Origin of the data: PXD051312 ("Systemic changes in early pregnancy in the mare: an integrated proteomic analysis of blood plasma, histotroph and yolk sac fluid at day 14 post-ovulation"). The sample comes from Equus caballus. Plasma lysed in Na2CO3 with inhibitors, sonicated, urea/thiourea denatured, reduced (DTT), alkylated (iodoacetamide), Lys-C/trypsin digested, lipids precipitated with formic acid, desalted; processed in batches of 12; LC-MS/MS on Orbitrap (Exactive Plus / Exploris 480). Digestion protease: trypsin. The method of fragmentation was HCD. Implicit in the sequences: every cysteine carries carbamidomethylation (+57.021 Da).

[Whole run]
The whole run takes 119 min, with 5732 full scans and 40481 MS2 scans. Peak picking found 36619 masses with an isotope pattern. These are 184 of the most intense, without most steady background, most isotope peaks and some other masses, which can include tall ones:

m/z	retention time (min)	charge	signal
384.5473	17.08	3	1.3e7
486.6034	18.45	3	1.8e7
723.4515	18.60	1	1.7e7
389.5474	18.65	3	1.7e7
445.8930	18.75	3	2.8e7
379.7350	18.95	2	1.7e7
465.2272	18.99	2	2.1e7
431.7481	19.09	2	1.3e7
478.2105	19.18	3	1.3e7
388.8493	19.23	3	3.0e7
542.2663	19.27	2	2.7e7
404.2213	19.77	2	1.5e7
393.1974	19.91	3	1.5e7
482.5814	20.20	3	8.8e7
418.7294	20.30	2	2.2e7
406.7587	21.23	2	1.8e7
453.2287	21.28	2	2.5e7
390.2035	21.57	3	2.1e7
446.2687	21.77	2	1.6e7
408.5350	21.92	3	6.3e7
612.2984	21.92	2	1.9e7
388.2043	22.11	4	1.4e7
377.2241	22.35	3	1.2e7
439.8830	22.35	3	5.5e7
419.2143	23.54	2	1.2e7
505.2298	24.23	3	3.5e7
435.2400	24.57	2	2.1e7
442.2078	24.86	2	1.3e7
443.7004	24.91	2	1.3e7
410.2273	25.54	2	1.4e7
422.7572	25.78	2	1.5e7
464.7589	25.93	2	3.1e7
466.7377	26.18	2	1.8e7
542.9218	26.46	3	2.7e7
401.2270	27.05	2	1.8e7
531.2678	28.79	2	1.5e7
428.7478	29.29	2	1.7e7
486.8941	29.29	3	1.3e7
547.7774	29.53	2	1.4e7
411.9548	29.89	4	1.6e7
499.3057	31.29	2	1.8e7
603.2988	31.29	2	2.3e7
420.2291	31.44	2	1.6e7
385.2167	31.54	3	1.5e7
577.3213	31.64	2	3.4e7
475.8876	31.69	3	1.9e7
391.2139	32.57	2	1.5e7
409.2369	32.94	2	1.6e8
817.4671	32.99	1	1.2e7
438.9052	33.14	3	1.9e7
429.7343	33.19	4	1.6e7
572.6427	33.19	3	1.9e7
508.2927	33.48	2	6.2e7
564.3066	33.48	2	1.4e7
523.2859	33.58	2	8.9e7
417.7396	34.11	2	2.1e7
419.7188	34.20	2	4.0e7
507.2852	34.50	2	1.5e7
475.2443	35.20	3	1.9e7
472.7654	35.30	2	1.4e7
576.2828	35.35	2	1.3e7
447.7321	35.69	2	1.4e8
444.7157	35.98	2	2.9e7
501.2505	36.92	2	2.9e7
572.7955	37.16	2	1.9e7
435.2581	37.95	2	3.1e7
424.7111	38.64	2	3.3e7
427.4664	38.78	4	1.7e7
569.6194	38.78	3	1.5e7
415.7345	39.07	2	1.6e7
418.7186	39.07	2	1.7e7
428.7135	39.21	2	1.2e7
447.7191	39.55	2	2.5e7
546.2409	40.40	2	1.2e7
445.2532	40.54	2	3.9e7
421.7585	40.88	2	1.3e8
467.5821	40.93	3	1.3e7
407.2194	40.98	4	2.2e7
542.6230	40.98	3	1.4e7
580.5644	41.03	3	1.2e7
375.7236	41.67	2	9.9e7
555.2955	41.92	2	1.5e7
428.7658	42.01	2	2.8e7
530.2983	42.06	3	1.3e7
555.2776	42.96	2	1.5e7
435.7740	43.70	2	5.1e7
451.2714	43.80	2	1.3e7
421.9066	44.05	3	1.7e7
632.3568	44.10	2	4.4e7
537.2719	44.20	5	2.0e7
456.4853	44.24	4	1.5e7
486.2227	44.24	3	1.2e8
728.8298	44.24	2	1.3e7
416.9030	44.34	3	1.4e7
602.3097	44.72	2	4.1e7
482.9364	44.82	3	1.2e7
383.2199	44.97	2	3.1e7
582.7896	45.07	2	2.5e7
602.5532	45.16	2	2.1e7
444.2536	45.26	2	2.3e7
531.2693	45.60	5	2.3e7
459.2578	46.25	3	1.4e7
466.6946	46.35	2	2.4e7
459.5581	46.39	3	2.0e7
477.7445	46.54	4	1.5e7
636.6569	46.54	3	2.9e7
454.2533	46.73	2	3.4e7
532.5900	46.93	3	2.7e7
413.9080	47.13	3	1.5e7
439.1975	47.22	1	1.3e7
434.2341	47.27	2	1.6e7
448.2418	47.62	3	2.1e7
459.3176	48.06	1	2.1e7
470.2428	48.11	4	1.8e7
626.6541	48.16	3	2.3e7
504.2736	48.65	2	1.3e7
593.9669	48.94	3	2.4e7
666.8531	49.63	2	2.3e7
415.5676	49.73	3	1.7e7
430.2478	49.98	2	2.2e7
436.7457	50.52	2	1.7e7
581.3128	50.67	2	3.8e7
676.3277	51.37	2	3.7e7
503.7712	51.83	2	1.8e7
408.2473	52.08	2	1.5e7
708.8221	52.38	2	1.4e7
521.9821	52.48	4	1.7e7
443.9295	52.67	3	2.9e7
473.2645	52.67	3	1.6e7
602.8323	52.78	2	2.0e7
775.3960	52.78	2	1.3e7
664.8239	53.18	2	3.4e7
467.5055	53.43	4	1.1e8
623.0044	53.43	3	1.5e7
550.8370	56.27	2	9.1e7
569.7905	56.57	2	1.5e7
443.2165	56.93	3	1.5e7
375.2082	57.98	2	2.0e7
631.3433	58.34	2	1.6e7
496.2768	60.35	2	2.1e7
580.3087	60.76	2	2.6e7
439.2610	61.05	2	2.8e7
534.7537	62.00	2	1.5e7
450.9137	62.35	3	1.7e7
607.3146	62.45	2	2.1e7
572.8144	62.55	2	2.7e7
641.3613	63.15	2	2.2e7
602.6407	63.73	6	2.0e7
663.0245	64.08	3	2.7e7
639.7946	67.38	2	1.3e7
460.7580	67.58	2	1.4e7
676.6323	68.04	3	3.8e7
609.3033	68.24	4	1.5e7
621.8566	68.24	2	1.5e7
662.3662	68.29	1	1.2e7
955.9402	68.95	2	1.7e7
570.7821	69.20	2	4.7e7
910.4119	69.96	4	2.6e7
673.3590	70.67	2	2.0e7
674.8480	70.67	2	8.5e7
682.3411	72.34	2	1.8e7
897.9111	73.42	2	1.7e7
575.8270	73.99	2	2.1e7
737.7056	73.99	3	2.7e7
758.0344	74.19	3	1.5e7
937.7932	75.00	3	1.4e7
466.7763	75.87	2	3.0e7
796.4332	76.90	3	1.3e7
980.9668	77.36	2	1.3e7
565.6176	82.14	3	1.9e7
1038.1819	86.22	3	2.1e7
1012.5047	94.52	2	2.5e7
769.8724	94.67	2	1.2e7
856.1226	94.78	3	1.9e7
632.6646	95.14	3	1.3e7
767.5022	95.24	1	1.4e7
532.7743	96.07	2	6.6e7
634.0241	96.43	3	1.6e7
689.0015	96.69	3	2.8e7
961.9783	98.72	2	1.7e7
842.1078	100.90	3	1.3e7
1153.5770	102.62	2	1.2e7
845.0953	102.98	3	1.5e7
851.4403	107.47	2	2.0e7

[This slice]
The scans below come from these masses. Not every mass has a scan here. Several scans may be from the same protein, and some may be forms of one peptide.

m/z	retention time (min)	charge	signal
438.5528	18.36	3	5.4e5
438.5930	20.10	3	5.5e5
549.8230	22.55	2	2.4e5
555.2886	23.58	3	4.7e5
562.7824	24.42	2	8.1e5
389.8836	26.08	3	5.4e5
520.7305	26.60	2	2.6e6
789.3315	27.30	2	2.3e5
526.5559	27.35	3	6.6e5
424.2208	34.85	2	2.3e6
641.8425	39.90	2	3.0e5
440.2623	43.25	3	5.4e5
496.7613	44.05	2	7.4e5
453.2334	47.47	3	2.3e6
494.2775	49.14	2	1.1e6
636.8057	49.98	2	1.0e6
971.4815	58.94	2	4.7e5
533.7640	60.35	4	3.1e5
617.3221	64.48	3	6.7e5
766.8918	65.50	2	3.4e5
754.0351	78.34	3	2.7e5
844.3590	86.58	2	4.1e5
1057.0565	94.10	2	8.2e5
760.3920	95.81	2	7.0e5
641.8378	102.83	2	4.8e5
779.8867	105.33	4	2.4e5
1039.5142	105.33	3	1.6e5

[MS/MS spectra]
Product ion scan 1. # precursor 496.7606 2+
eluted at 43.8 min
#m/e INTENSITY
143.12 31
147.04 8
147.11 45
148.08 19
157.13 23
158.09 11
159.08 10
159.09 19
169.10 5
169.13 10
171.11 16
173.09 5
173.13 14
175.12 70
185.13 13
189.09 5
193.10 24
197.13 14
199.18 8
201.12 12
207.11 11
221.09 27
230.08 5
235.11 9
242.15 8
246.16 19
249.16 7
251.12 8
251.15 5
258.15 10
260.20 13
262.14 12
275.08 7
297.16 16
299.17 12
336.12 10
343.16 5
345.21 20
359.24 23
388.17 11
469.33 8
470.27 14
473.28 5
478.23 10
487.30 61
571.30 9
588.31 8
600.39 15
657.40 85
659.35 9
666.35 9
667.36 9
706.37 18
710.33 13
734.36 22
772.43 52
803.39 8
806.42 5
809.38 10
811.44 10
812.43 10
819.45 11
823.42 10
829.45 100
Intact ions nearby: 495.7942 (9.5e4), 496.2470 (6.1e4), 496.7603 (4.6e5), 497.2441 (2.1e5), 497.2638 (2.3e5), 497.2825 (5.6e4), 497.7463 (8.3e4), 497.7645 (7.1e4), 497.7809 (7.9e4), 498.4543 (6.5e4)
ID: YGDGIQLAR (confidence 0.99)
Source protein: Desmoplakin (DSP, F6ZV64)
Fragment assignments: 143.12 [internal-GI-CO], 157.13 [internal-LA-CO], 158.09 [y_1-NH3], 171.11 [internal-GI], 175.12 [y_1], 185.13 [internal-LA], 193.10 [a_2], 221.09 [b_2], 230.08 [internal-GDG], 242.15 [internal-IQ], 246.16 [y_2], 299.17 [internal-GIQ], 336.12 [b_3], 343.16 [internal-GDGI], 359.24 [y_3], 470.27 [y_4-NH3], 487.30 [y_4], 600.39 [y_5], 657.40 [y_6], 772.43 [y_7], 811.44 [y_8-H2O], 829.45 [y_8]

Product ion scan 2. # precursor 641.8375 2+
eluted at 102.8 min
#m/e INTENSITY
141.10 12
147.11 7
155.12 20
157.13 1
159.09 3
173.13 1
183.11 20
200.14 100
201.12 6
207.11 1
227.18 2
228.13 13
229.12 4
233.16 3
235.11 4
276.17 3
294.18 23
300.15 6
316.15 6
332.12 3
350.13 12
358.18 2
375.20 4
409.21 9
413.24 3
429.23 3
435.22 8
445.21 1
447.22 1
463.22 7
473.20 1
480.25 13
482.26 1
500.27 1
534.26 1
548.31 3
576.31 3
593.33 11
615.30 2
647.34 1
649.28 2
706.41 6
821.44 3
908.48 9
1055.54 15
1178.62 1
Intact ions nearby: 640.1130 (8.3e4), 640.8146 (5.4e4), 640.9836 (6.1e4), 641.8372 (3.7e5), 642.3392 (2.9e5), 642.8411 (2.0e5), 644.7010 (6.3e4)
ID: NIFSDILADFK (confidence 0.99)
Source protein: 4-aminobutyrate aminotransferase, mitochondrial (ABAT, A0A5F5PIM6)
Fragment assignments: 147.11 [y_1], 200.14 [a_2], 201.12 [internal-DI-CO], 207.11 [internal-FS-CO], 227.18 [internal-IL], 228.13 [b_2], 229.12 [internal-DI], 235.11 [internal-FS], 276.17 [y_2-H2O], 294.18 [y_2], 300.15 [internal-LAD], 332.12 [internal-FSD-H2O], 350.13 [internal-FSD], 358.18 [b_3-NH3], 375.20 [b_3], 409.21 [y_3], 413.24 [internal-DILA], 429.23 [internal-SDIL], 445.21 [b_4-NH3], 463.22 [y_4-NH3], 480.25 [y_4], 576.31 [y_5-NH3], 593.33 [y_5], 706.41 [y_6], 821.44 [y_7], 908.48 [y_8], 1055.54 [y_9]

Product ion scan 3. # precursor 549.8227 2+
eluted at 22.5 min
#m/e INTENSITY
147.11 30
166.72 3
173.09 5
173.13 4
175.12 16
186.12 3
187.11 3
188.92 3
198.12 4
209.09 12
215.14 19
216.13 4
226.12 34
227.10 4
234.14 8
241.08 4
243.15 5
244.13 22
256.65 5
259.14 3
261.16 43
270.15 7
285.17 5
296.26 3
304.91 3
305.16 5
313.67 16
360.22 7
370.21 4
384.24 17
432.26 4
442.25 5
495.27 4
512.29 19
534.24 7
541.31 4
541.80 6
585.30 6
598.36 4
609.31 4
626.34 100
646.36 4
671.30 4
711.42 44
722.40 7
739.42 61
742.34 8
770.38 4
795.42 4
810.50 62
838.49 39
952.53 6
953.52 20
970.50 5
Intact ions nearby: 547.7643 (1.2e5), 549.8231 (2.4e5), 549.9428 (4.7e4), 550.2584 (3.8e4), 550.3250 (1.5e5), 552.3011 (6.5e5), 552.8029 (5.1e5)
ID: RQVQNLVNK (confidence 0.99)
Source protein: Desmoplakin (DSP, F6ZV64)
Fragment assignments: 147.11 [y_1], 243.15 [y_2-H2O], 244.13 [y_2-NH3], 256.65 [b_4 2+], 261.16 [y_2], 285.17 [b_2], 305.16 [b_5-NH3 2+], 313.67 [b_5 2+], 360.22 [y_3], 370.21 [b_6 2+], 384.24 [b_3], 495.27 [b_4-NH3], 512.29 [b_4], 541.31 [prec-NH3 2+], 609.31 [b_5-NH3], 626.34 [b_5], 711.42 [a_6], 722.40 [b_6-NH3], 739.42 [b_6], 810.50 [a_7], 838.49 [b_7], 952.53 [b_8]

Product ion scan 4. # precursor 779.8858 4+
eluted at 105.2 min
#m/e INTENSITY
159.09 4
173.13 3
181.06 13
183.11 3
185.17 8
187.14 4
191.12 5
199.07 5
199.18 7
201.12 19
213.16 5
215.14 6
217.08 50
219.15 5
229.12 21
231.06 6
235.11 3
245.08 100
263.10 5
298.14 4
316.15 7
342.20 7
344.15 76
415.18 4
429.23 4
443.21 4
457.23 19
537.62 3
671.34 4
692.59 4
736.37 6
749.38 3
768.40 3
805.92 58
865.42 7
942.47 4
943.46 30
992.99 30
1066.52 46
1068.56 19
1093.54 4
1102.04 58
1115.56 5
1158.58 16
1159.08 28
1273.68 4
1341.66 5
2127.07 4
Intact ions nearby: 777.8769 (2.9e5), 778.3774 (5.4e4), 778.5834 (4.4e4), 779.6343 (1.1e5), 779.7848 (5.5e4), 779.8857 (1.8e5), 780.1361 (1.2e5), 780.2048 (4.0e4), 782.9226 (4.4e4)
ID: DEVLDDLLAFVCDIRPEIHENYRLNG isolated at M+1 (confidence 0.99)
Source protein: V-type proton ATPase subunit G (ATP6V1G1, A0A3Q2IGG6)
Fragment assignments: 185.17 [internal-VL-CO], 201.12 [internal-EV-CO], 213.16 [internal-VL], 217.08 [a_2], 229.12 [internal-EV], 231.06 [internal-DD], 245.08 [b_2], 316.15 [a_3], 342.20 [internal-EVL], 344.15 [b_3], 429.23 [a_4], 443.21 [internal-VLDD], 457.23 [b_4], 537.62 [y_13 3+], 671.34 [y_11 2+], 736.37 [y_6], 749.38 [y_12 2+], 805.92 [y_13 2+], 865.42 [y_7], 943.46 [y_15 2+], 992.99 [y_16 2+], 1066.52 [y_17 2+], 1093.54 [y_18-NH3 2+], 1102.04 [y_18 2+], 1115.56 [y_9], 1158.58 [y_19 2+], 1159.08 [y_19 2+ 13C], 1341.66 [y_11]

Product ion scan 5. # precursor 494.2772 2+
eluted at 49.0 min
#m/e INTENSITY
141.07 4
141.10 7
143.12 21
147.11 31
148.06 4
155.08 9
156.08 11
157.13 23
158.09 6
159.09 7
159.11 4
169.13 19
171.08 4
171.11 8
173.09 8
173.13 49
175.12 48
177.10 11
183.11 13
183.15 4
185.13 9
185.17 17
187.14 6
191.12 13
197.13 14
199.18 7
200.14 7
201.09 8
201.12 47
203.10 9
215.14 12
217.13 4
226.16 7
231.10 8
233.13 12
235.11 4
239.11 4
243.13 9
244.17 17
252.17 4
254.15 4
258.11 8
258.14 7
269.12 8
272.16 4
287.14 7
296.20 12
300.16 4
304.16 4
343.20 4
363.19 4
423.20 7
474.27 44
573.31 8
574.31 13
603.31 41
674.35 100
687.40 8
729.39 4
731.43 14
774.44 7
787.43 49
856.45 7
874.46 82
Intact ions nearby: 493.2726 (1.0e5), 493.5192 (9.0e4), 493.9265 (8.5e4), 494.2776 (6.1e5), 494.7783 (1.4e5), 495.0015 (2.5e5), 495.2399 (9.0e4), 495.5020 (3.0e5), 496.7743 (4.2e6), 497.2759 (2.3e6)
ID: ISIAEGIER (confidence 0.99)
Source protein: Desmoplakin (DSP, F6ZV64)
Fragment assignments: 143.12 [internal-GI-CO], 157.13 [internal-IA-CO], 158.09 [y_1-NH3], 171.11 [internal-GI], 173.09 [internal-AE-CO], 173.13 [a_2], 175.12 [y_1], 183.11 [b_2-H2O], 185.13 [internal-IA], 201.09 [internal-AE], 201.12 [b_2], 215.14 [internal-IE-CO], 243.13 [internal-IE], 254.15 [internal-SIA-H2O], 258.11 [internal-AEG], 272.16 [internal-SIA], 287.14 [y_2-NH3], 296.20 [b_3-H2O], 300.16 [internal-EGI], 304.16 [y_2], 474.27 [y_4], 603.31 [y_5], 674.35 [y_6], 787.43 [y_7], 856.45 [y_8-H2O], 874.46 [y_8]

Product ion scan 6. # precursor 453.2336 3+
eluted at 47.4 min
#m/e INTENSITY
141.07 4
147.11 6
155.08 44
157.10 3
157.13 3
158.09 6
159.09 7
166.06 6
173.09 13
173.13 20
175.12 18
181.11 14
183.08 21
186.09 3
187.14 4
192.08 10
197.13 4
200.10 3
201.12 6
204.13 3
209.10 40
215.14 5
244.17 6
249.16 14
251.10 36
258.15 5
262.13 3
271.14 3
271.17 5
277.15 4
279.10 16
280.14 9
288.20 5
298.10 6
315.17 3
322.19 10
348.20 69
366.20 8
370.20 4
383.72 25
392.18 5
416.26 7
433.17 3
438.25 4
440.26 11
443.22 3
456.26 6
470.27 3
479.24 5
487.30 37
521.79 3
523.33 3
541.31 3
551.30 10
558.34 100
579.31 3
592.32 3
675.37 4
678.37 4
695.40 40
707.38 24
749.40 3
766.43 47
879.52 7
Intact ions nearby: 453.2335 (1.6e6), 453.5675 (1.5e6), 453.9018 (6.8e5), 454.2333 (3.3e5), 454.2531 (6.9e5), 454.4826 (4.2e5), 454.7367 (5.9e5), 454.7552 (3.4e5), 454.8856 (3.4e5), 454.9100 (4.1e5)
ID: EADYIAHAAQLR (confidence 0.99)
Source protein: Heme-binding protein 1 (HEBP1, A0A9L0RVR8)
Fragment assignments: 158.09 [y_1-NH3], 173.09 [a_2], 175.12 [y_1], 181.11 [internal-AH-CO], 183.08 [b_2-H2O], 200.10 [internal-AQ], 209.10 [internal-AH], 249.16 [internal-YI-CO], 251.10 [internal-DY-CO], 271.14 [internal-AAQ], 271.17 [y_2-NH3], 277.15 [internal-YI], 279.10 [internal-DY], 280.14 [internal-AHA], 288.20 [y_2], 298.10 [b_3-H2O], 322.19 [internal-IAH], 348.20 [y_6 2+], 383.72 [y_7 2+], 392.18 [internal-DYI], 416.26 [y_3], 440.26 [y_8 2+], 470.27 [y_4-NH3], 487.30 [y_4], 521.79 [y_9 2+], 541.31 [y_5-NH3], 558.34 [y_5], 579.31 [y_10 2+], 678.37 [y_6-NH3], 695.40 [y_6], 749.40 [y_7-NH3], 766.43 [y_7], 879.52 [y_8]

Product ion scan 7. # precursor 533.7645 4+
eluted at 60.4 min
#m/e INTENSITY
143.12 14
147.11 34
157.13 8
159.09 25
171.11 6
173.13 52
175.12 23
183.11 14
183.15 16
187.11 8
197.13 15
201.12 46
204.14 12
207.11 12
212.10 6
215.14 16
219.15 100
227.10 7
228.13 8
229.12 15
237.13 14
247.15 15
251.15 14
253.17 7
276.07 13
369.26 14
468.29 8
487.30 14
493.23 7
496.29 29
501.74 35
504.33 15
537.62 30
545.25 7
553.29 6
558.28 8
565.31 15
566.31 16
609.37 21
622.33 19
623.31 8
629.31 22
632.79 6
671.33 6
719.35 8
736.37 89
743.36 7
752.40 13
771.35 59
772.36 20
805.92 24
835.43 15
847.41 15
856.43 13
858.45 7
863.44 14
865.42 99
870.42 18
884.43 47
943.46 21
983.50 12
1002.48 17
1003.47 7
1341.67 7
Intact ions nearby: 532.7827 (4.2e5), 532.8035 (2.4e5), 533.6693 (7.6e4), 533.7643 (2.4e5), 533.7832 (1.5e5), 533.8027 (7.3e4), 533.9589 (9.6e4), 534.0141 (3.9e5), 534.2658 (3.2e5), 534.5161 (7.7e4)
ID: FVCDIRPEIHENYRLNG (confidence 0.99)
Source protein: V-type proton ATPase subunit G (ATP6V1G1, A0A3Q2IGG6)
Fragment assignments: 201.12 [internal-DI-CO], 219.15 [a_2], 227.10 [internal-PE], 228.13 [internal-LN], 229.12 [internal-DI], 247.15 [b_2], 251.15 [internal-IH], 276.07 [internal-CD], 493.23 [y_8-NH3 2+], 496.29 [internal-IRPE], 501.74 [y_8 2+], 537.62 [y_13 3+], 545.25 [internal-CDIR], 558.28 [y_9 2+], 622.33 [y_5], 629.31 [y_15 3+], 671.33 [y_11 2+], 719.35 [y_6-NH3], 736.37 [y_6], 805.92 [y_13 2+], 847.41 [y_7-H2O], 863.44 [y_14 2+], 865.42 [y_7], 870.42 [b_7-H2O], 943.46 [y_15 2+], 1002.48 [y_8], 1341.67 [y_11]

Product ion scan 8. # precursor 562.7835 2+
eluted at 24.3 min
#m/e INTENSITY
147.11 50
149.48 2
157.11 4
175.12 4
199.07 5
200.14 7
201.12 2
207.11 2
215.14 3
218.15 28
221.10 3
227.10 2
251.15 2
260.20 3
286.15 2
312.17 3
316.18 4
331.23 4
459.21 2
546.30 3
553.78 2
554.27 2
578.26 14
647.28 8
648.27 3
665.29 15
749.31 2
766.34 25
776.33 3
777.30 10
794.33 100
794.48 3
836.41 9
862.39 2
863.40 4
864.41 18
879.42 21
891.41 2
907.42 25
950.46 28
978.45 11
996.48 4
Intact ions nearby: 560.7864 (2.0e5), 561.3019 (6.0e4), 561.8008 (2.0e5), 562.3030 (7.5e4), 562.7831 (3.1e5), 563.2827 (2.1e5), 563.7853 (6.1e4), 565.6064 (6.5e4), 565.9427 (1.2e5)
ID: REYESELAK (confidence 0.99)
Source protein: Desmoplakin (DSP, F6ZV64)
Fragment assignments: 147.11 [y_1], 200.14 [y_2-H2O], 201.12 [y_2-NH3], 218.15 [y_2], 286.15 [b_2], 331.23 [y_3], 459.21 [internal-ESEL], 553.78 [prec-H2O 2+], 554.27 [prec-NH3 2+], 578.26 [b_4], 647.28 [b_5-H2O], 665.29 [b_5], 766.34 [a_6], 776.33 [b_6-H2O], 777.30 [b_6-NH3], 794.33 [b_6], 879.42 [a_7], 907.42 [b_7], 950.46 [y_8-H2O], 978.45 [b_8]

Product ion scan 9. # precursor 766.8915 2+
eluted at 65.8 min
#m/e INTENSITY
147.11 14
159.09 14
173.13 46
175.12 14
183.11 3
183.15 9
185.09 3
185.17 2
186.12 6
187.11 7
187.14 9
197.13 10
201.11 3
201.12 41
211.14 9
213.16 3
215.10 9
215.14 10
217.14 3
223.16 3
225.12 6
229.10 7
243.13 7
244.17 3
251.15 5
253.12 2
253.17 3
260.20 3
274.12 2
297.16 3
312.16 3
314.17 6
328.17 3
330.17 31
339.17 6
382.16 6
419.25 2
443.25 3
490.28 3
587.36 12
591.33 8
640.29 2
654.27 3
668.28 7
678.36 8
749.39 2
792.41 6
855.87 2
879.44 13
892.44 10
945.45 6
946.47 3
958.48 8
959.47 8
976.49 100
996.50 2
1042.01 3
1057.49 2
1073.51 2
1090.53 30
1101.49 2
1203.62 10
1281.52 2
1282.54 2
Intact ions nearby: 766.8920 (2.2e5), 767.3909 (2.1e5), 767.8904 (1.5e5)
ID: SLELNPSNSTAMLR (confidence 0.99)
Source protein: Protein SGT1 homolog (SUGT1, L7MR83)
Fragment assignments: 173.13 [a_2], 175.12 [y_1], 183.11 [b_2-H2O], 185.09 [internal-PS], 201.12 [b_2], 215.14 [internal-LE-CO], 225.12 [internal-LE-H2O], 243.13 [internal-LE], 312.16 [b_3-H2O], 330.17 [b_3], 419.25 [y_3], 443.25 [b_4], 490.28 [y_4], 591.33 [y_5], 678.36 [y_6], 792.41 [y_7], 879.44 [y_8], 958.48 [y_9-H2O], 959.47 [y_9-NH3], 976.49 [y_9], 1073.51 [y_10-NH3], 1090.53 [y_10], 1203.62 [y_11]

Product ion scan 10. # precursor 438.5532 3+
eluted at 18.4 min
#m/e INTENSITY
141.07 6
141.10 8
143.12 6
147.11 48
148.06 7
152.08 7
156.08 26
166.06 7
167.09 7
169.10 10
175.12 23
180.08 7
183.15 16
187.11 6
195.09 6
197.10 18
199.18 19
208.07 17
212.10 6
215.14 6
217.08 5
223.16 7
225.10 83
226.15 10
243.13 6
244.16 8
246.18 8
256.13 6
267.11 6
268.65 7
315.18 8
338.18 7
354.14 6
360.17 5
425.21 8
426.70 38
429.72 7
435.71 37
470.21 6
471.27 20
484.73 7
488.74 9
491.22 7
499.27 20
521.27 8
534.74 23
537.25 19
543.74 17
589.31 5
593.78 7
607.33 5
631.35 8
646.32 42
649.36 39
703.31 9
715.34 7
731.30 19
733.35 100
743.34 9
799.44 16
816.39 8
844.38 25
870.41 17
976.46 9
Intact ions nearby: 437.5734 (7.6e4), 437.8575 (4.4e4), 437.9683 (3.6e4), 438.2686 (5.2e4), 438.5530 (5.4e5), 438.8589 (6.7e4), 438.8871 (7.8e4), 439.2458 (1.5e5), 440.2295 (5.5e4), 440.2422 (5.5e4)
ID: SHISENRDEVK (confidence 0.99)
Source protein: Guanine deaminase (GDA, A0A9L0RZV4)
Fragment assignments: 147.11 [y_1], 197.10 [a_2], 225.10 [b_2], 246.18 [y_2], 338.18 [b_3], 425.21 [b_4], 470.21 [b_8 2+], 488.74 [y_8 2+], 534.74 [b_9 2+], 976.46 [y_8]

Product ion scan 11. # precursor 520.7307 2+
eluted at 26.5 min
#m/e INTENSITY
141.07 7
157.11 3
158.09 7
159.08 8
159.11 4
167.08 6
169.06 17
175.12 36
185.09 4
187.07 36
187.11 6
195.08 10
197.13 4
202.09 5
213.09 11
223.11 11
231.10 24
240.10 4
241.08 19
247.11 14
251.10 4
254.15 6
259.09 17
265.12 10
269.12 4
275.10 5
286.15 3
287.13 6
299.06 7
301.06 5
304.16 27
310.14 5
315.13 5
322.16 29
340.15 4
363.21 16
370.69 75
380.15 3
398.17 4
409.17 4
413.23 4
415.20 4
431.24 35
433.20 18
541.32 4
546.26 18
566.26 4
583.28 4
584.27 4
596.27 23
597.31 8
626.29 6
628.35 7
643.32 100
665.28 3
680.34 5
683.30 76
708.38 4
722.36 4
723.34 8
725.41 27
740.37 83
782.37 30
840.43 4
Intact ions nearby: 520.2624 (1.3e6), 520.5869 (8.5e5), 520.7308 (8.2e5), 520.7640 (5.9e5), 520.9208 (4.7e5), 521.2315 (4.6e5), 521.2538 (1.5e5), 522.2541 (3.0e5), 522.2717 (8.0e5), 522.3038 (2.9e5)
ID: EEVSYEER (confidence 0.98)
Source protein: Heme-binding protein 1 (HEBP1, A0A9L0RVR8)
Fragment assignments: 157.11 [y_1-H2O], 158.09 [y_1-NH3], 175.12 [y_1], 231.10 [a_2], 241.08 [b_2-H2O], 259.09 [b_2], 286.15 [y_2-H2O], 287.13 [y_2-NH3], 304.16 [y_2], 340.15 [b_3-H2O], 380.15 [internal-SYE], 415.20 [y_3-H2O], 433.20 [y_3], 596.27 [y_4], 665.28 [y_5-H2O], 683.30 [y_5], 782.37 [y_6]
Probably co-isolated: EGIPPDQQR, 2+, precursor 520.26. Ions: 187.07 [b_2], 431.24 [y_3], 546.26 [y_4], 643.32 [y_5], 740.37 [y_6]

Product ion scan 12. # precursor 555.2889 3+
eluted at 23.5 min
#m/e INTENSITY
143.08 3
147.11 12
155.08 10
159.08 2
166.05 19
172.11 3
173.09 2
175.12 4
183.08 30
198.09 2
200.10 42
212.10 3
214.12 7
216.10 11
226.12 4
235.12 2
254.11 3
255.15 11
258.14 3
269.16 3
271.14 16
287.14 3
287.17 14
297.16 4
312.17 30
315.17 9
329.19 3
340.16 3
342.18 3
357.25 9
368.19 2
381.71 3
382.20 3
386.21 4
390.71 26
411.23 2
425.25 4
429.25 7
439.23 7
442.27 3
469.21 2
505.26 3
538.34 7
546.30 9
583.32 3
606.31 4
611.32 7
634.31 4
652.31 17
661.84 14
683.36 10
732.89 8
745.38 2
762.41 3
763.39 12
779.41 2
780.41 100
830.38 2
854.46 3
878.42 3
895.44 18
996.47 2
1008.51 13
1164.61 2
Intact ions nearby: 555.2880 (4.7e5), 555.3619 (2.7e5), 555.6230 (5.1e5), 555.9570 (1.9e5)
ID: AQAATGGVIDPHRNEK (confidence 0.99)
Source protein: Desmoplakin (DSP, F6ZV64)
Fragment assignments: 143.08 [internal-AA], 147.11 [y_1], 155.08 [internal-AT-H2O], 159.08 [internal-TG], 172.11 [a_2], 173.09 [internal-AT], 183.08 [b_2-NH3], 198.09 [internal-TGG-H2O], 200.10 [b_2], 214.12 [internal-GGV], 216.10 [internal-TGG], 235.12 [internal-PH], 254.11 [b_3-NH3], 258.14 [y_2-H2O], 271.14 [b_3], 315.17 [internal-TGGV], 342.18 [b_4], 381.71 [y_6-H2O 2+], 382.20 [y_6-NH3 2+], 390.71 [y_6 2+], 505.26 [internal-PHRN], 546.30 [y_4], 611.32 [y_11 2+], 634.31 [internal-PHRNE], 661.84 [y_12 2+], 683.36 [y_5], 732.89 [y_14 2+], 762.41 [y_6-H2O], 763.39 [y_6-NH3], 780.41 [y_6], 878.42 [y_7-NH3], 895.44 [y_7], 1008.51 [y_8], 1164.61 [y_10]

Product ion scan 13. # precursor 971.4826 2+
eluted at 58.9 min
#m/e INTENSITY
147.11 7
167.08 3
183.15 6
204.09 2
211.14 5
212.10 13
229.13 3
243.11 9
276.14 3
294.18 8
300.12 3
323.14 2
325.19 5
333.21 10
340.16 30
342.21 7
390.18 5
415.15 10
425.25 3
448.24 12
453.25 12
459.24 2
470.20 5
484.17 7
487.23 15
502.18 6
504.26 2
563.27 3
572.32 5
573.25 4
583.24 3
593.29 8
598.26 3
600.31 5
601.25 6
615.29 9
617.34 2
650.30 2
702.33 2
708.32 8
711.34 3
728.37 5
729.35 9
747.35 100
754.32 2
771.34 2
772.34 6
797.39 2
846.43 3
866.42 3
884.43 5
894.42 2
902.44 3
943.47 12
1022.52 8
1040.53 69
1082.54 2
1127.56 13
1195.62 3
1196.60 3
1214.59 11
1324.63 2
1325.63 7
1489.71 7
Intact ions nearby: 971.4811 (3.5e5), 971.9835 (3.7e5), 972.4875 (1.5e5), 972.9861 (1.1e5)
ID: IPNQFQSSPPVPSDDSVK (confidence 0.99)
Source protein: Heme-binding protein 1 (HEBP1, A0A9L0RVR8)
Fragment assignments: 147.11 [y_1], 183.15 [a_2], 211.14 [b_2], 212.10 [internal-PN], 243.11 [internal-NQ], 276.14 [internal-QF], 294.18 [internal-PPV], 300.12 [internal-PSD], 325.19 [b_3], 333.21 [y_3], 340.16 [internal-PNQ], 390.18 [internal-NQF], 415.15 [internal-PSDD], 425.25 [a_4], 448.24 [y_4], 453.25 [b_4], 487.23 [internal-PNQF], 502.18 [internal-PSDDS], 563.27 [y_5], 572.32 [a_5], 593.29 [internal-PPVPSD], 600.31 [b_5], 601.25 [internal-PSDDSV], 615.29 [internal-PNQFQ], 650.30 [y_6], 702.33 [internal-PNQFQS], 728.37 [b_6], 729.35 [y_7-H2O], 747.35 [y_7], 797.39 [b_7-H2O], 846.43 [y_8], 884.43 [b_8-H2O], 902.44 [b_8], 943.47 [y_9], 1022.52 [y_10-H2O], 1040.53 [y_10], 1127.56 [y_11], 1195.62 [b_11], 1214.59 [y_12], 1324.63 [y_13-H2O], 1325.63 [y_13-NH3], 1489.71 [y_14]

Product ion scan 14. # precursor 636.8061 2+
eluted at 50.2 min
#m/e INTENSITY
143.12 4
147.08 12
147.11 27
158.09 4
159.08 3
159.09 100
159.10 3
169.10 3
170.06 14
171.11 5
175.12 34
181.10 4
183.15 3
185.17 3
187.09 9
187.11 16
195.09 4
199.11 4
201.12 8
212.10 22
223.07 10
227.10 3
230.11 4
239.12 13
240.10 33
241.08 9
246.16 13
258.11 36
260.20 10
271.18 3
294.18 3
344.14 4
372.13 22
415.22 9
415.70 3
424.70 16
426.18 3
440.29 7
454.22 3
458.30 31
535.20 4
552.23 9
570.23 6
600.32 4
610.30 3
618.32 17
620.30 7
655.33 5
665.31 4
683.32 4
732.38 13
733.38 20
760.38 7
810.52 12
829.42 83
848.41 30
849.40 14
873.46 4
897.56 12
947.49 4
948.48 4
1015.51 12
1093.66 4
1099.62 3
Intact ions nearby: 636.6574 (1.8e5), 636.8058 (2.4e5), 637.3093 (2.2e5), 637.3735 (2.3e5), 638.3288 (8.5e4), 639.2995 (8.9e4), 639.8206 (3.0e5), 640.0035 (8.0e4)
ID: EQWPNCPTIK (confidence 0.99)
Source protein: Cathepsin B (CTSB, A0A3Q2LB56)
Fragment assignments: 147.11 [y_1], 159.09 [imm(W)], 171.11 [internal-PT-CO], 181.10 [internal-PT-H2O], 199.11 [internal-PT], 212.10 [internal-PN], 230.11 [a_2], 240.10 [b_2-H2O], 241.08 [b_2-NH3], 258.11 [b_2], 260.20 [y_2], 372.13 [internal-PNC], 415.22 [y_7 2+], 426.18 [b_3-H2O], 440.29 [y_4-H2O], 458.30 [y_4], 600.32 [y_5-H2O], 618.32 [y_5], 683.32 [internal-PNCPTI], 732.38 [y_6], 829.42 [y_7], 1015.51 [y_8]

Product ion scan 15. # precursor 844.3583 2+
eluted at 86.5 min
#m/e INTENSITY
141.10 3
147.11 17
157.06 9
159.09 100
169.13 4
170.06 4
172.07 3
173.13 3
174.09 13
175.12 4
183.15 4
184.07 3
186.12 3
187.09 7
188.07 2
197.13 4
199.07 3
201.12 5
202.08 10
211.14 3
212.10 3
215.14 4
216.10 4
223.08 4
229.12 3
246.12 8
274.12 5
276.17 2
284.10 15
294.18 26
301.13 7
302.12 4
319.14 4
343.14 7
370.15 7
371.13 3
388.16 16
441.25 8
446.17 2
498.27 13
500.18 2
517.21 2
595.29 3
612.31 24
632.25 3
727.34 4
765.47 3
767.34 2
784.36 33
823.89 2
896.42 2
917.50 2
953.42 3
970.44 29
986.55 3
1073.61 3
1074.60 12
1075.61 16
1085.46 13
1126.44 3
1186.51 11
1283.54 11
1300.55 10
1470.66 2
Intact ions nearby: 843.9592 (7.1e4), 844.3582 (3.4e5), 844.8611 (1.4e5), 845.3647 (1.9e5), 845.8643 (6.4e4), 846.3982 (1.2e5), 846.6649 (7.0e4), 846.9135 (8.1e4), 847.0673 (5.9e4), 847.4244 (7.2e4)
ID: NSWNTDWGDNGFFK (confidence 0.99)
Source protein: Cathepsin B (CTSB, A0A3Q2LB56)
Fragment assignments: 147.11 [y_1], 159.09 [imm(W)], 172.07 [internal-NG], 174.09 [a_2], 184.07 [b_2-H2O], 202.08 [b_2], 216.10 [internal-NT], 246.12 [internal-SW-CO], 274.12 [internal-SW], 276.17 [y_2-H2O], 294.18 [y_2], 301.13 [internal-WN], 302.12 [internal-DW], 319.14 [internal-NGF], 370.15 [b_3-H2O], 371.13 [b_3-NH3], 388.16 [b_3], 441.25 [y_3], 498.27 [y_4], 517.21 [internal-WNTD], 595.29 [y_5-NH3], 612.31 [y_5], 727.34 [y_6], 767.34 [y_7-NH3], 784.36 [y_7], 953.42 [y_8-NH3], 970.44 [y_8], 1085.46 [y_9], 1186.51 [y_10], 1283.54 [y_11-NH3], 1300.55 [y_11]

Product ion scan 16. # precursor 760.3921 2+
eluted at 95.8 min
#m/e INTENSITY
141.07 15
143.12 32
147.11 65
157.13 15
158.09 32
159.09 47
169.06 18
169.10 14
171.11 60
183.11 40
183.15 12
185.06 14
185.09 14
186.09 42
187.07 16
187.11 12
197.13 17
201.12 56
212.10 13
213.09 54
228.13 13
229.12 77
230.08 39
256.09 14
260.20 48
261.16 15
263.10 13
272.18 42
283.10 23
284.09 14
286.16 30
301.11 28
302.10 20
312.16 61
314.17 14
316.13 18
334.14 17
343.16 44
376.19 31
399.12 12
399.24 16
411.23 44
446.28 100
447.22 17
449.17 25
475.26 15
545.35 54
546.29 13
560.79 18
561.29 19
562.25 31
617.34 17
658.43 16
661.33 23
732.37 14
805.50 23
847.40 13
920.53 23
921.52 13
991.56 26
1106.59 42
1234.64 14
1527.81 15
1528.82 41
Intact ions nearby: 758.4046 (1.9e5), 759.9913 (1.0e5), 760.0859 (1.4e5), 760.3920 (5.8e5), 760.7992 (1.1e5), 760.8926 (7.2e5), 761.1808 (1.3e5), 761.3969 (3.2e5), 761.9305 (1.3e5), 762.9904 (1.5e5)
ID: LDNADADFIVWIK (confidence 0.99)
Source protein: Protein SGT1 homolog (SUGT1, L7MR83)
Fragment assignments: 147.11 [y_1], 159.09 [imm(W)], 201.12 [a_2], 229.12 [b_2], 260.20 [y_2], 301.11 [internal-DNA], 302.10 [internal-DAD], 334.14 [internal-ADF], 343.16 [b_3], 376.19 [internal-DFI], 399.24 [internal-IVW], 446.28 [y_3], 447.22 [internal-ADFI], 449.17 [internal-DADF], 475.26 [internal-DFIV], 545.35 [y_4], 658.43 [y_5], 805.50 [y_6], 920.53 [y_7], 991.56 [y_8], 1106.59 [y_9]

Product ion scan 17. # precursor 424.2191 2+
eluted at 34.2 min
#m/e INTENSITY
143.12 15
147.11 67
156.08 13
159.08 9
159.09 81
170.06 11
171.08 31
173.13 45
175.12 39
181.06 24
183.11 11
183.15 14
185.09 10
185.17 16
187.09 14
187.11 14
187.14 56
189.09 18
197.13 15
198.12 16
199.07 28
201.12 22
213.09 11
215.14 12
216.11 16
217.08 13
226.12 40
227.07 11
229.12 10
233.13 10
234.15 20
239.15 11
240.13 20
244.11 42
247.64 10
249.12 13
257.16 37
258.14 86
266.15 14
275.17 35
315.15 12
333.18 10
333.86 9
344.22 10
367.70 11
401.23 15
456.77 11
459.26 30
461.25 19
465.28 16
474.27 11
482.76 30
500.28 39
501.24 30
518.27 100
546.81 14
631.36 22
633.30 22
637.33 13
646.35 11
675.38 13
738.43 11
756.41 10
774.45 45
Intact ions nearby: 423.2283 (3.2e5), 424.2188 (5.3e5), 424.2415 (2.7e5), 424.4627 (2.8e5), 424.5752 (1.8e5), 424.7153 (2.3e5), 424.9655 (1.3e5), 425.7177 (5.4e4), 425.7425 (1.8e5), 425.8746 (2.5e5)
ID: ESLGWQK (confidence 0.98)
Source protein: Desmoplakin (DSP, F6ZV64)
Fragment assignments: 147.11 [y_1], 159.09 [imm(W)], 189.09 [a_2], 199.07 [b_2-H2O], 217.08 [b_2], 257.16 [y_2-H2O], 258.14 [y_2-NH3], 275.17 [y_2], 461.25 [y_3], 501.24 [y_4-NH3], 518.27 [y_4], 631.36 [y_5]

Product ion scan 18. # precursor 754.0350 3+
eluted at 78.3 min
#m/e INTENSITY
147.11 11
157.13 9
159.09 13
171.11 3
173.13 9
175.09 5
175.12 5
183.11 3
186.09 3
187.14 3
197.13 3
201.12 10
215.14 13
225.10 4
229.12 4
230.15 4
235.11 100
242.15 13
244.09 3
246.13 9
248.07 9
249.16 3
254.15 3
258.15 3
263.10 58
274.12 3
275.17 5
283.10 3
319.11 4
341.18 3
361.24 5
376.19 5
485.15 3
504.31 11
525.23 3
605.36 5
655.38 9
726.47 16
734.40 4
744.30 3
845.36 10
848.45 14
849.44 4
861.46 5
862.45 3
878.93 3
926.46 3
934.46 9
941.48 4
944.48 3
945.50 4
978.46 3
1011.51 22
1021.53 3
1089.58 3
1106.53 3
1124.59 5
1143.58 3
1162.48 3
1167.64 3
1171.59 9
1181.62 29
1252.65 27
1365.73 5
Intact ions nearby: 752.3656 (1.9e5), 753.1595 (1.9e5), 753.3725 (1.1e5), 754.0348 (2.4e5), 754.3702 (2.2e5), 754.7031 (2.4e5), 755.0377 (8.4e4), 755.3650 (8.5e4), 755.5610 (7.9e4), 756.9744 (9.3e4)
ID: DFLQGSSCIAGIYNETTKQK (confidence 0.99)
Source protein: Desmoplakin (DSP, F6ZV64)
Fragment assignments: 147.11 [y_1], 171.11 [internal-GI], 186.09 [internal-QG], 230.15 [internal-TK], 235.11 [a_2], 242.15 [internal-LQ], 244.09 [internal-NE], 246.13 [internal-CI-CO], 248.07 [internal-SC], 258.15 [y_2-NH3], 263.10 [b_2], 274.12 [internal-CI], 275.17 [y_2], 376.19 [b_3], 504.31 [y_4], 605.36 [y_5], 734.40 [y_6], 848.45 [y_7], 878.93 [y_16 2+], 1011.51 [y_8], 1124.59 [y_9], 1181.62 [y_10], 1252.65 [y_11], 1365.73 [y_12]

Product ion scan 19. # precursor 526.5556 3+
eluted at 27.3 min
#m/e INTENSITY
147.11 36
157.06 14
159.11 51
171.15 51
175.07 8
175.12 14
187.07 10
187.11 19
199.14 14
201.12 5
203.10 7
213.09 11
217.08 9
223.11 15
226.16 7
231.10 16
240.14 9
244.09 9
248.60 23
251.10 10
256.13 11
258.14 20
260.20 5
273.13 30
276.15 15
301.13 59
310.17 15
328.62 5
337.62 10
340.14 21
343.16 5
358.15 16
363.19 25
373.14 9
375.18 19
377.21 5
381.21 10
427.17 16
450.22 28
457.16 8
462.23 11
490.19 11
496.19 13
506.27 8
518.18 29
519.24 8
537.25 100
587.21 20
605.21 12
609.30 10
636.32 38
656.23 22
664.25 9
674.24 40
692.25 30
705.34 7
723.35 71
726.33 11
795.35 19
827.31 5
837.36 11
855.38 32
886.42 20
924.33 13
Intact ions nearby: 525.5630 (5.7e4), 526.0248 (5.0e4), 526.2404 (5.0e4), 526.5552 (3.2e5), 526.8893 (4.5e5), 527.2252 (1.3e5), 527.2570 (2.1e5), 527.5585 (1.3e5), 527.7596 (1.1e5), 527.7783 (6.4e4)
ID: HYGCSSYSVSSSEK (confidence 0.99)
Source protein: Cathepsin B (CTSB, A0A3Q2LB56)
Fragment assignments: 147.11 [y_1], 157.06 [internal-SS-H2O], 159.11 [internal-SV-CO], 175.07 [internal-SS], 187.11 [internal-SV], 217.08 [internal-SE], 223.11 [internal-SY-CO], 251.10 [internal-SY], 258.14 [y_2-H2O], 273.13 [a_2], 276.15 [y_2], 301.13 [b_2], 337.62 [b_6-H2O 2+], 340.14 [b_3-H2O], 358.15 [b_3], 363.19 [y_3], 450.22 [y_4], 490.19 [a_4], 518.18 [b_4], 519.24 [y_5-H2O], 537.25 [y_5], 587.21 [b_5-H2O], 605.21 [b_5], 636.32 [y_6], 664.25 [a_6], 674.24 [b_6-H2O], 692.25 [b_6], 705.34 [y_7-H2O], 723.35 [y_7], 886.42 [y_8], 924.33 [b_8-H2O]

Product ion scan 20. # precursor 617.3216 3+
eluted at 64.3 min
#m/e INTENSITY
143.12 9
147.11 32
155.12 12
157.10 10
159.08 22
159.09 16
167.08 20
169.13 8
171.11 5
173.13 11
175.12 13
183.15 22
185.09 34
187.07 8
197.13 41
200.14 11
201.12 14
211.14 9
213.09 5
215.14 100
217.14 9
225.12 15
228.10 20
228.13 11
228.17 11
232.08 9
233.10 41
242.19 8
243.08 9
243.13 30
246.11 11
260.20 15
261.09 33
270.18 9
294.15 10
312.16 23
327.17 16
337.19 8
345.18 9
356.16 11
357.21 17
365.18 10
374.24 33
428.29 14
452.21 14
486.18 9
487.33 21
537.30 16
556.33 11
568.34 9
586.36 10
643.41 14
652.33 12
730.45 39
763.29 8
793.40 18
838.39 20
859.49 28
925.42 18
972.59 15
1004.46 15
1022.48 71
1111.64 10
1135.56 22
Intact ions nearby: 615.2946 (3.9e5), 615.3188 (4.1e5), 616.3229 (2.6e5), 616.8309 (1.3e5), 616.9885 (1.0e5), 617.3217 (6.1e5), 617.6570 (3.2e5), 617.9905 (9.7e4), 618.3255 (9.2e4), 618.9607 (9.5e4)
ID: ELSASVKLPSGEDYNLK (confidence 0.99)
Source protein: Protein SGT1 homolog (SUGT1, L7MR83)
Fragment assignments: 147.11 [y_1], 215.14 [a_2], 225.12 [b_2-H2O], 228.10 [internal-SAS-H2O], 242.19 [y_2-H2O], 243.13 [b_2], 246.11 [internal-SAS], 260.20 [y_2], 312.16 [b_3-H2O], 345.18 [internal-SASV], 357.21 [y_3-NH3], 374.24 [y_3], 428.29 [internal-SVKL], 486.18 [internal-PSGED], 537.30 [y_4], 652.33 [y_5], 838.39 [y_7], 925.42 [y_8], 1022.48 [y_9], 1135.56 [y_10]

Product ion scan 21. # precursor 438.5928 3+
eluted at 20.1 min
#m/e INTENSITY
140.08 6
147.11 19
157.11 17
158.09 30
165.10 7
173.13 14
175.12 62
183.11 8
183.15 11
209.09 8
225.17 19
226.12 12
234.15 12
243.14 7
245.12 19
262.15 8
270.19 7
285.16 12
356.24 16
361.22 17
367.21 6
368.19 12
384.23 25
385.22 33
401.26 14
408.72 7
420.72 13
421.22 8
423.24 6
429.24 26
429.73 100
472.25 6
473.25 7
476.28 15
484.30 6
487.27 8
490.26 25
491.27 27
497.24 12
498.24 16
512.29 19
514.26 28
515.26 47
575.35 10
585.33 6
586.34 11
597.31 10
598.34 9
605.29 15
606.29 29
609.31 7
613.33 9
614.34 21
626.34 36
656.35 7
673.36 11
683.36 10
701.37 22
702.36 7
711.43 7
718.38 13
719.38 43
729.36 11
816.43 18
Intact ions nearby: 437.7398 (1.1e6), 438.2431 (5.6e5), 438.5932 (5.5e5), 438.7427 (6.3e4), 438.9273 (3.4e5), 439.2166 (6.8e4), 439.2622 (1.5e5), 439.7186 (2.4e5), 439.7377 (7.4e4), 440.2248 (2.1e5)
Relative to scan 3, the neutral mass is about 215.13 Da heavier. Shared peaks include scan 3's b_2, b_3, b_4, b_5 and y_1. Moved by the same mass: that scan's y_2 to 476.28 (y_4 here), y_3 to 575.35 (y_5 here).
ID: RQVQNLVNKSK (confidence 0.99)
Source protein: Desmoplakin (DSP, F6ZV64)
Fragment assignments: 147.11 [y_1], 234.15 [y_2], 285.16 [b_2], 356.24 [a_3], 367.21 [b_3-NH3], 384.23 [b_3], 476.28 [y_4], 484.30 [a_4], 512.29 [b_4], 575.35 [y_5], 598.34 [a_5], 609.31 [b_5-NH3], 626.34 [b_5]
Probably co-isolated: RLDEVSR, 2+, precursor 437.74. Ions: 175.12 [y_1], 262.15 [y_2], 270.19 [b_2], 361.22 [y_3], 385.22 [b_3], 490.26 [y_4], 514.26 [b_4], 605.29 [y_5], 613.33 [b_5]

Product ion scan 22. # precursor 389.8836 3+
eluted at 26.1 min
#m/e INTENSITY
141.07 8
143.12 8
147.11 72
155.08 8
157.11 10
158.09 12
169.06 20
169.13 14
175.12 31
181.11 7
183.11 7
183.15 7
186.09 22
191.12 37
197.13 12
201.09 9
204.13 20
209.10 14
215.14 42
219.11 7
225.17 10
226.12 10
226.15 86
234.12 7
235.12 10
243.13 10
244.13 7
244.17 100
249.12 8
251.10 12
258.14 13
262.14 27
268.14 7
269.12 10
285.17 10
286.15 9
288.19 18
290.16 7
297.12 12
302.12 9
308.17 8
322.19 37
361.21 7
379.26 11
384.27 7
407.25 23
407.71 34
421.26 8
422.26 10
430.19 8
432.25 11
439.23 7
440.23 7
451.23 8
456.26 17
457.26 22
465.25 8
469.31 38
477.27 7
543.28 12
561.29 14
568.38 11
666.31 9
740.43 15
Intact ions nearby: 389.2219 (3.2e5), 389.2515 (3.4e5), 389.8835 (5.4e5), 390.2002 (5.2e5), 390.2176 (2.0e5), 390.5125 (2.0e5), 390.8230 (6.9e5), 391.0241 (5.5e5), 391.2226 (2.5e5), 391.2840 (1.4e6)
ID: LEGQGDVPKPK (confidence 0.99)
Source protein: Protein SGT1 homolog (SUGT1, L7MR83)
Fragment assignments: 147.11 [y_1], 215.14 [a_2], 226.15 [y_2-H2O], 243.13 [b_2], 244.17 [y_2], 469.31 [y_4], 568.38 [y_5], 740.43 [y_7]

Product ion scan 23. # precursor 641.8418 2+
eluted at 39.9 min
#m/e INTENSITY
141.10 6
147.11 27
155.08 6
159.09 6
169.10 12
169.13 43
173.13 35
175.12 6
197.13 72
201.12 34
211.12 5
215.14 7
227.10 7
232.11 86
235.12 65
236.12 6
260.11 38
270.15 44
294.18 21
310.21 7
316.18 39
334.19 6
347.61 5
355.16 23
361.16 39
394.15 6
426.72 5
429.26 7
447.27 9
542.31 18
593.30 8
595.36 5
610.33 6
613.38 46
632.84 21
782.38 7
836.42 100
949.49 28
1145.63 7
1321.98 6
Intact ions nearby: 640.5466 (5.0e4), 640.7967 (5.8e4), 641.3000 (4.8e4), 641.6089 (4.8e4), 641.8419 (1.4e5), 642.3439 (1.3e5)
ID: HPVIPEQSTFK (confidence 0.99)
Source protein: Protein SGT1 homolog (SUGT1, L7MR83)
Fragment assignments: 147.11 [y_1], 235.12 [b_2], 294.18 [y_2], 310.21 [internal-PVI], 316.18 [b_3-H2O], 334.19 [b_3], 355.16 [internal-PEQ], 429.26 [b_4-H2O], 447.27 [b_4], 593.30 [y_5-NH3], 610.33 [y_5], 632.84 [prec-H2O 2+], 836.42 [y_7], 949.49 [y_8], 1145.63 [y_10]

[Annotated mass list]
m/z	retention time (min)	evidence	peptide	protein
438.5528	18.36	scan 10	SHISENRDEVK	GDA
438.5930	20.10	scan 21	RQVQNLVNKSK	DSP
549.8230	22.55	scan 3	RQVQNLVNK	DSP
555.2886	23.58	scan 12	AQAATGGVIDPHRNEK	DSP
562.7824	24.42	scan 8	REYESELAK	DSP
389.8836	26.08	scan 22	LEGQGDVPKPK	SUGT1
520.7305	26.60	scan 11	EEVSYEER	HEBP1
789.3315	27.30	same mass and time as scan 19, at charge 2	HYGCSSYSVSSSEK	CTSB
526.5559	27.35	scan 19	HYGCSSYSVSSSEK	CTSB
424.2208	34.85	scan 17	ESLGWQK	DSP
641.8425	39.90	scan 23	HPVIPEQSTFK	SUGT1
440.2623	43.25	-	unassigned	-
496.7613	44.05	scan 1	YGDGIQLAR	DSP
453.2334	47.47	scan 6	EADYIAHAAQLR	HEBP1
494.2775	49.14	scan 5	ISIAEGIER	DSP
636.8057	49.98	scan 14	EQWPNCPTIK	CTSB
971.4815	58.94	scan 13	IPNQFQSSPPVPSDDSVK	HEBP1
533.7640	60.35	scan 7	FVCDIRPEIHENYRLNG	ATP6V1G1
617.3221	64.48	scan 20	ELSASVKLPSGEDYNLK	SUGT1
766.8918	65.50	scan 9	SLELNPSNSTAMLR	SUGT1
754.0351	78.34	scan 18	DFLQGSSCIAGIYNETTKQK	DSP
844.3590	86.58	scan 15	NSWNTDWGDNGFFK	CTSB
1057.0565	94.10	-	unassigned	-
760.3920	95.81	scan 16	LDNADADFIVWIK	SUGT1
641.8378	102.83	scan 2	NIFSDILADFK	ABAT
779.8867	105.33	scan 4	DEVLDDLLAFVCDIRPEIHENYRLNG isolated at M+1	ATP6V1G1
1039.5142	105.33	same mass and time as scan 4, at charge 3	DEVLDDLLAFVCDIRPEIHENYRLNG isolated at M+1	ATP6V1G1

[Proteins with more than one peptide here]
- Scans 1, 3, 5, 8, 12, 17, 18 and 21: 8 peptides of Desmoplakin (DSP, F6ZV64). These scans cover residues 98-106, 436-446, 1154-1160, 1189-1197, 2054-2069, 2255-2274 and 2634-2642 of its 2874 residues.
- Scans 4 and 7: 2 peptides of V-type proton ATPase subunit G (ATP6V1G1, A0A3Q2IGG6). These scans cover residues 104-129 of its 129 residues.
- Scans 6, 11 and 13: 3 peptides of Heme-binding protein 1 (HEBP1, A0A9L0RVR8). These scans cover residues 75-82, 152-169 and 189-200 of its 237 residues.
- Scans 9, 16, 20, 22 and 23: 5 peptides of Protein SGT1 homolog (SUGT1, L7MR83). These scans cover residues 71-84, 108-120, 177-193, 198-208 and 229-239 of its 327 residues.
- Scans 14, 15 and 19: 3 peptides of Cathepsin B (CTSB, A0A3Q2LB56). These scans cover residues 132-141, 269-282 and 343-356 of its 384 residues.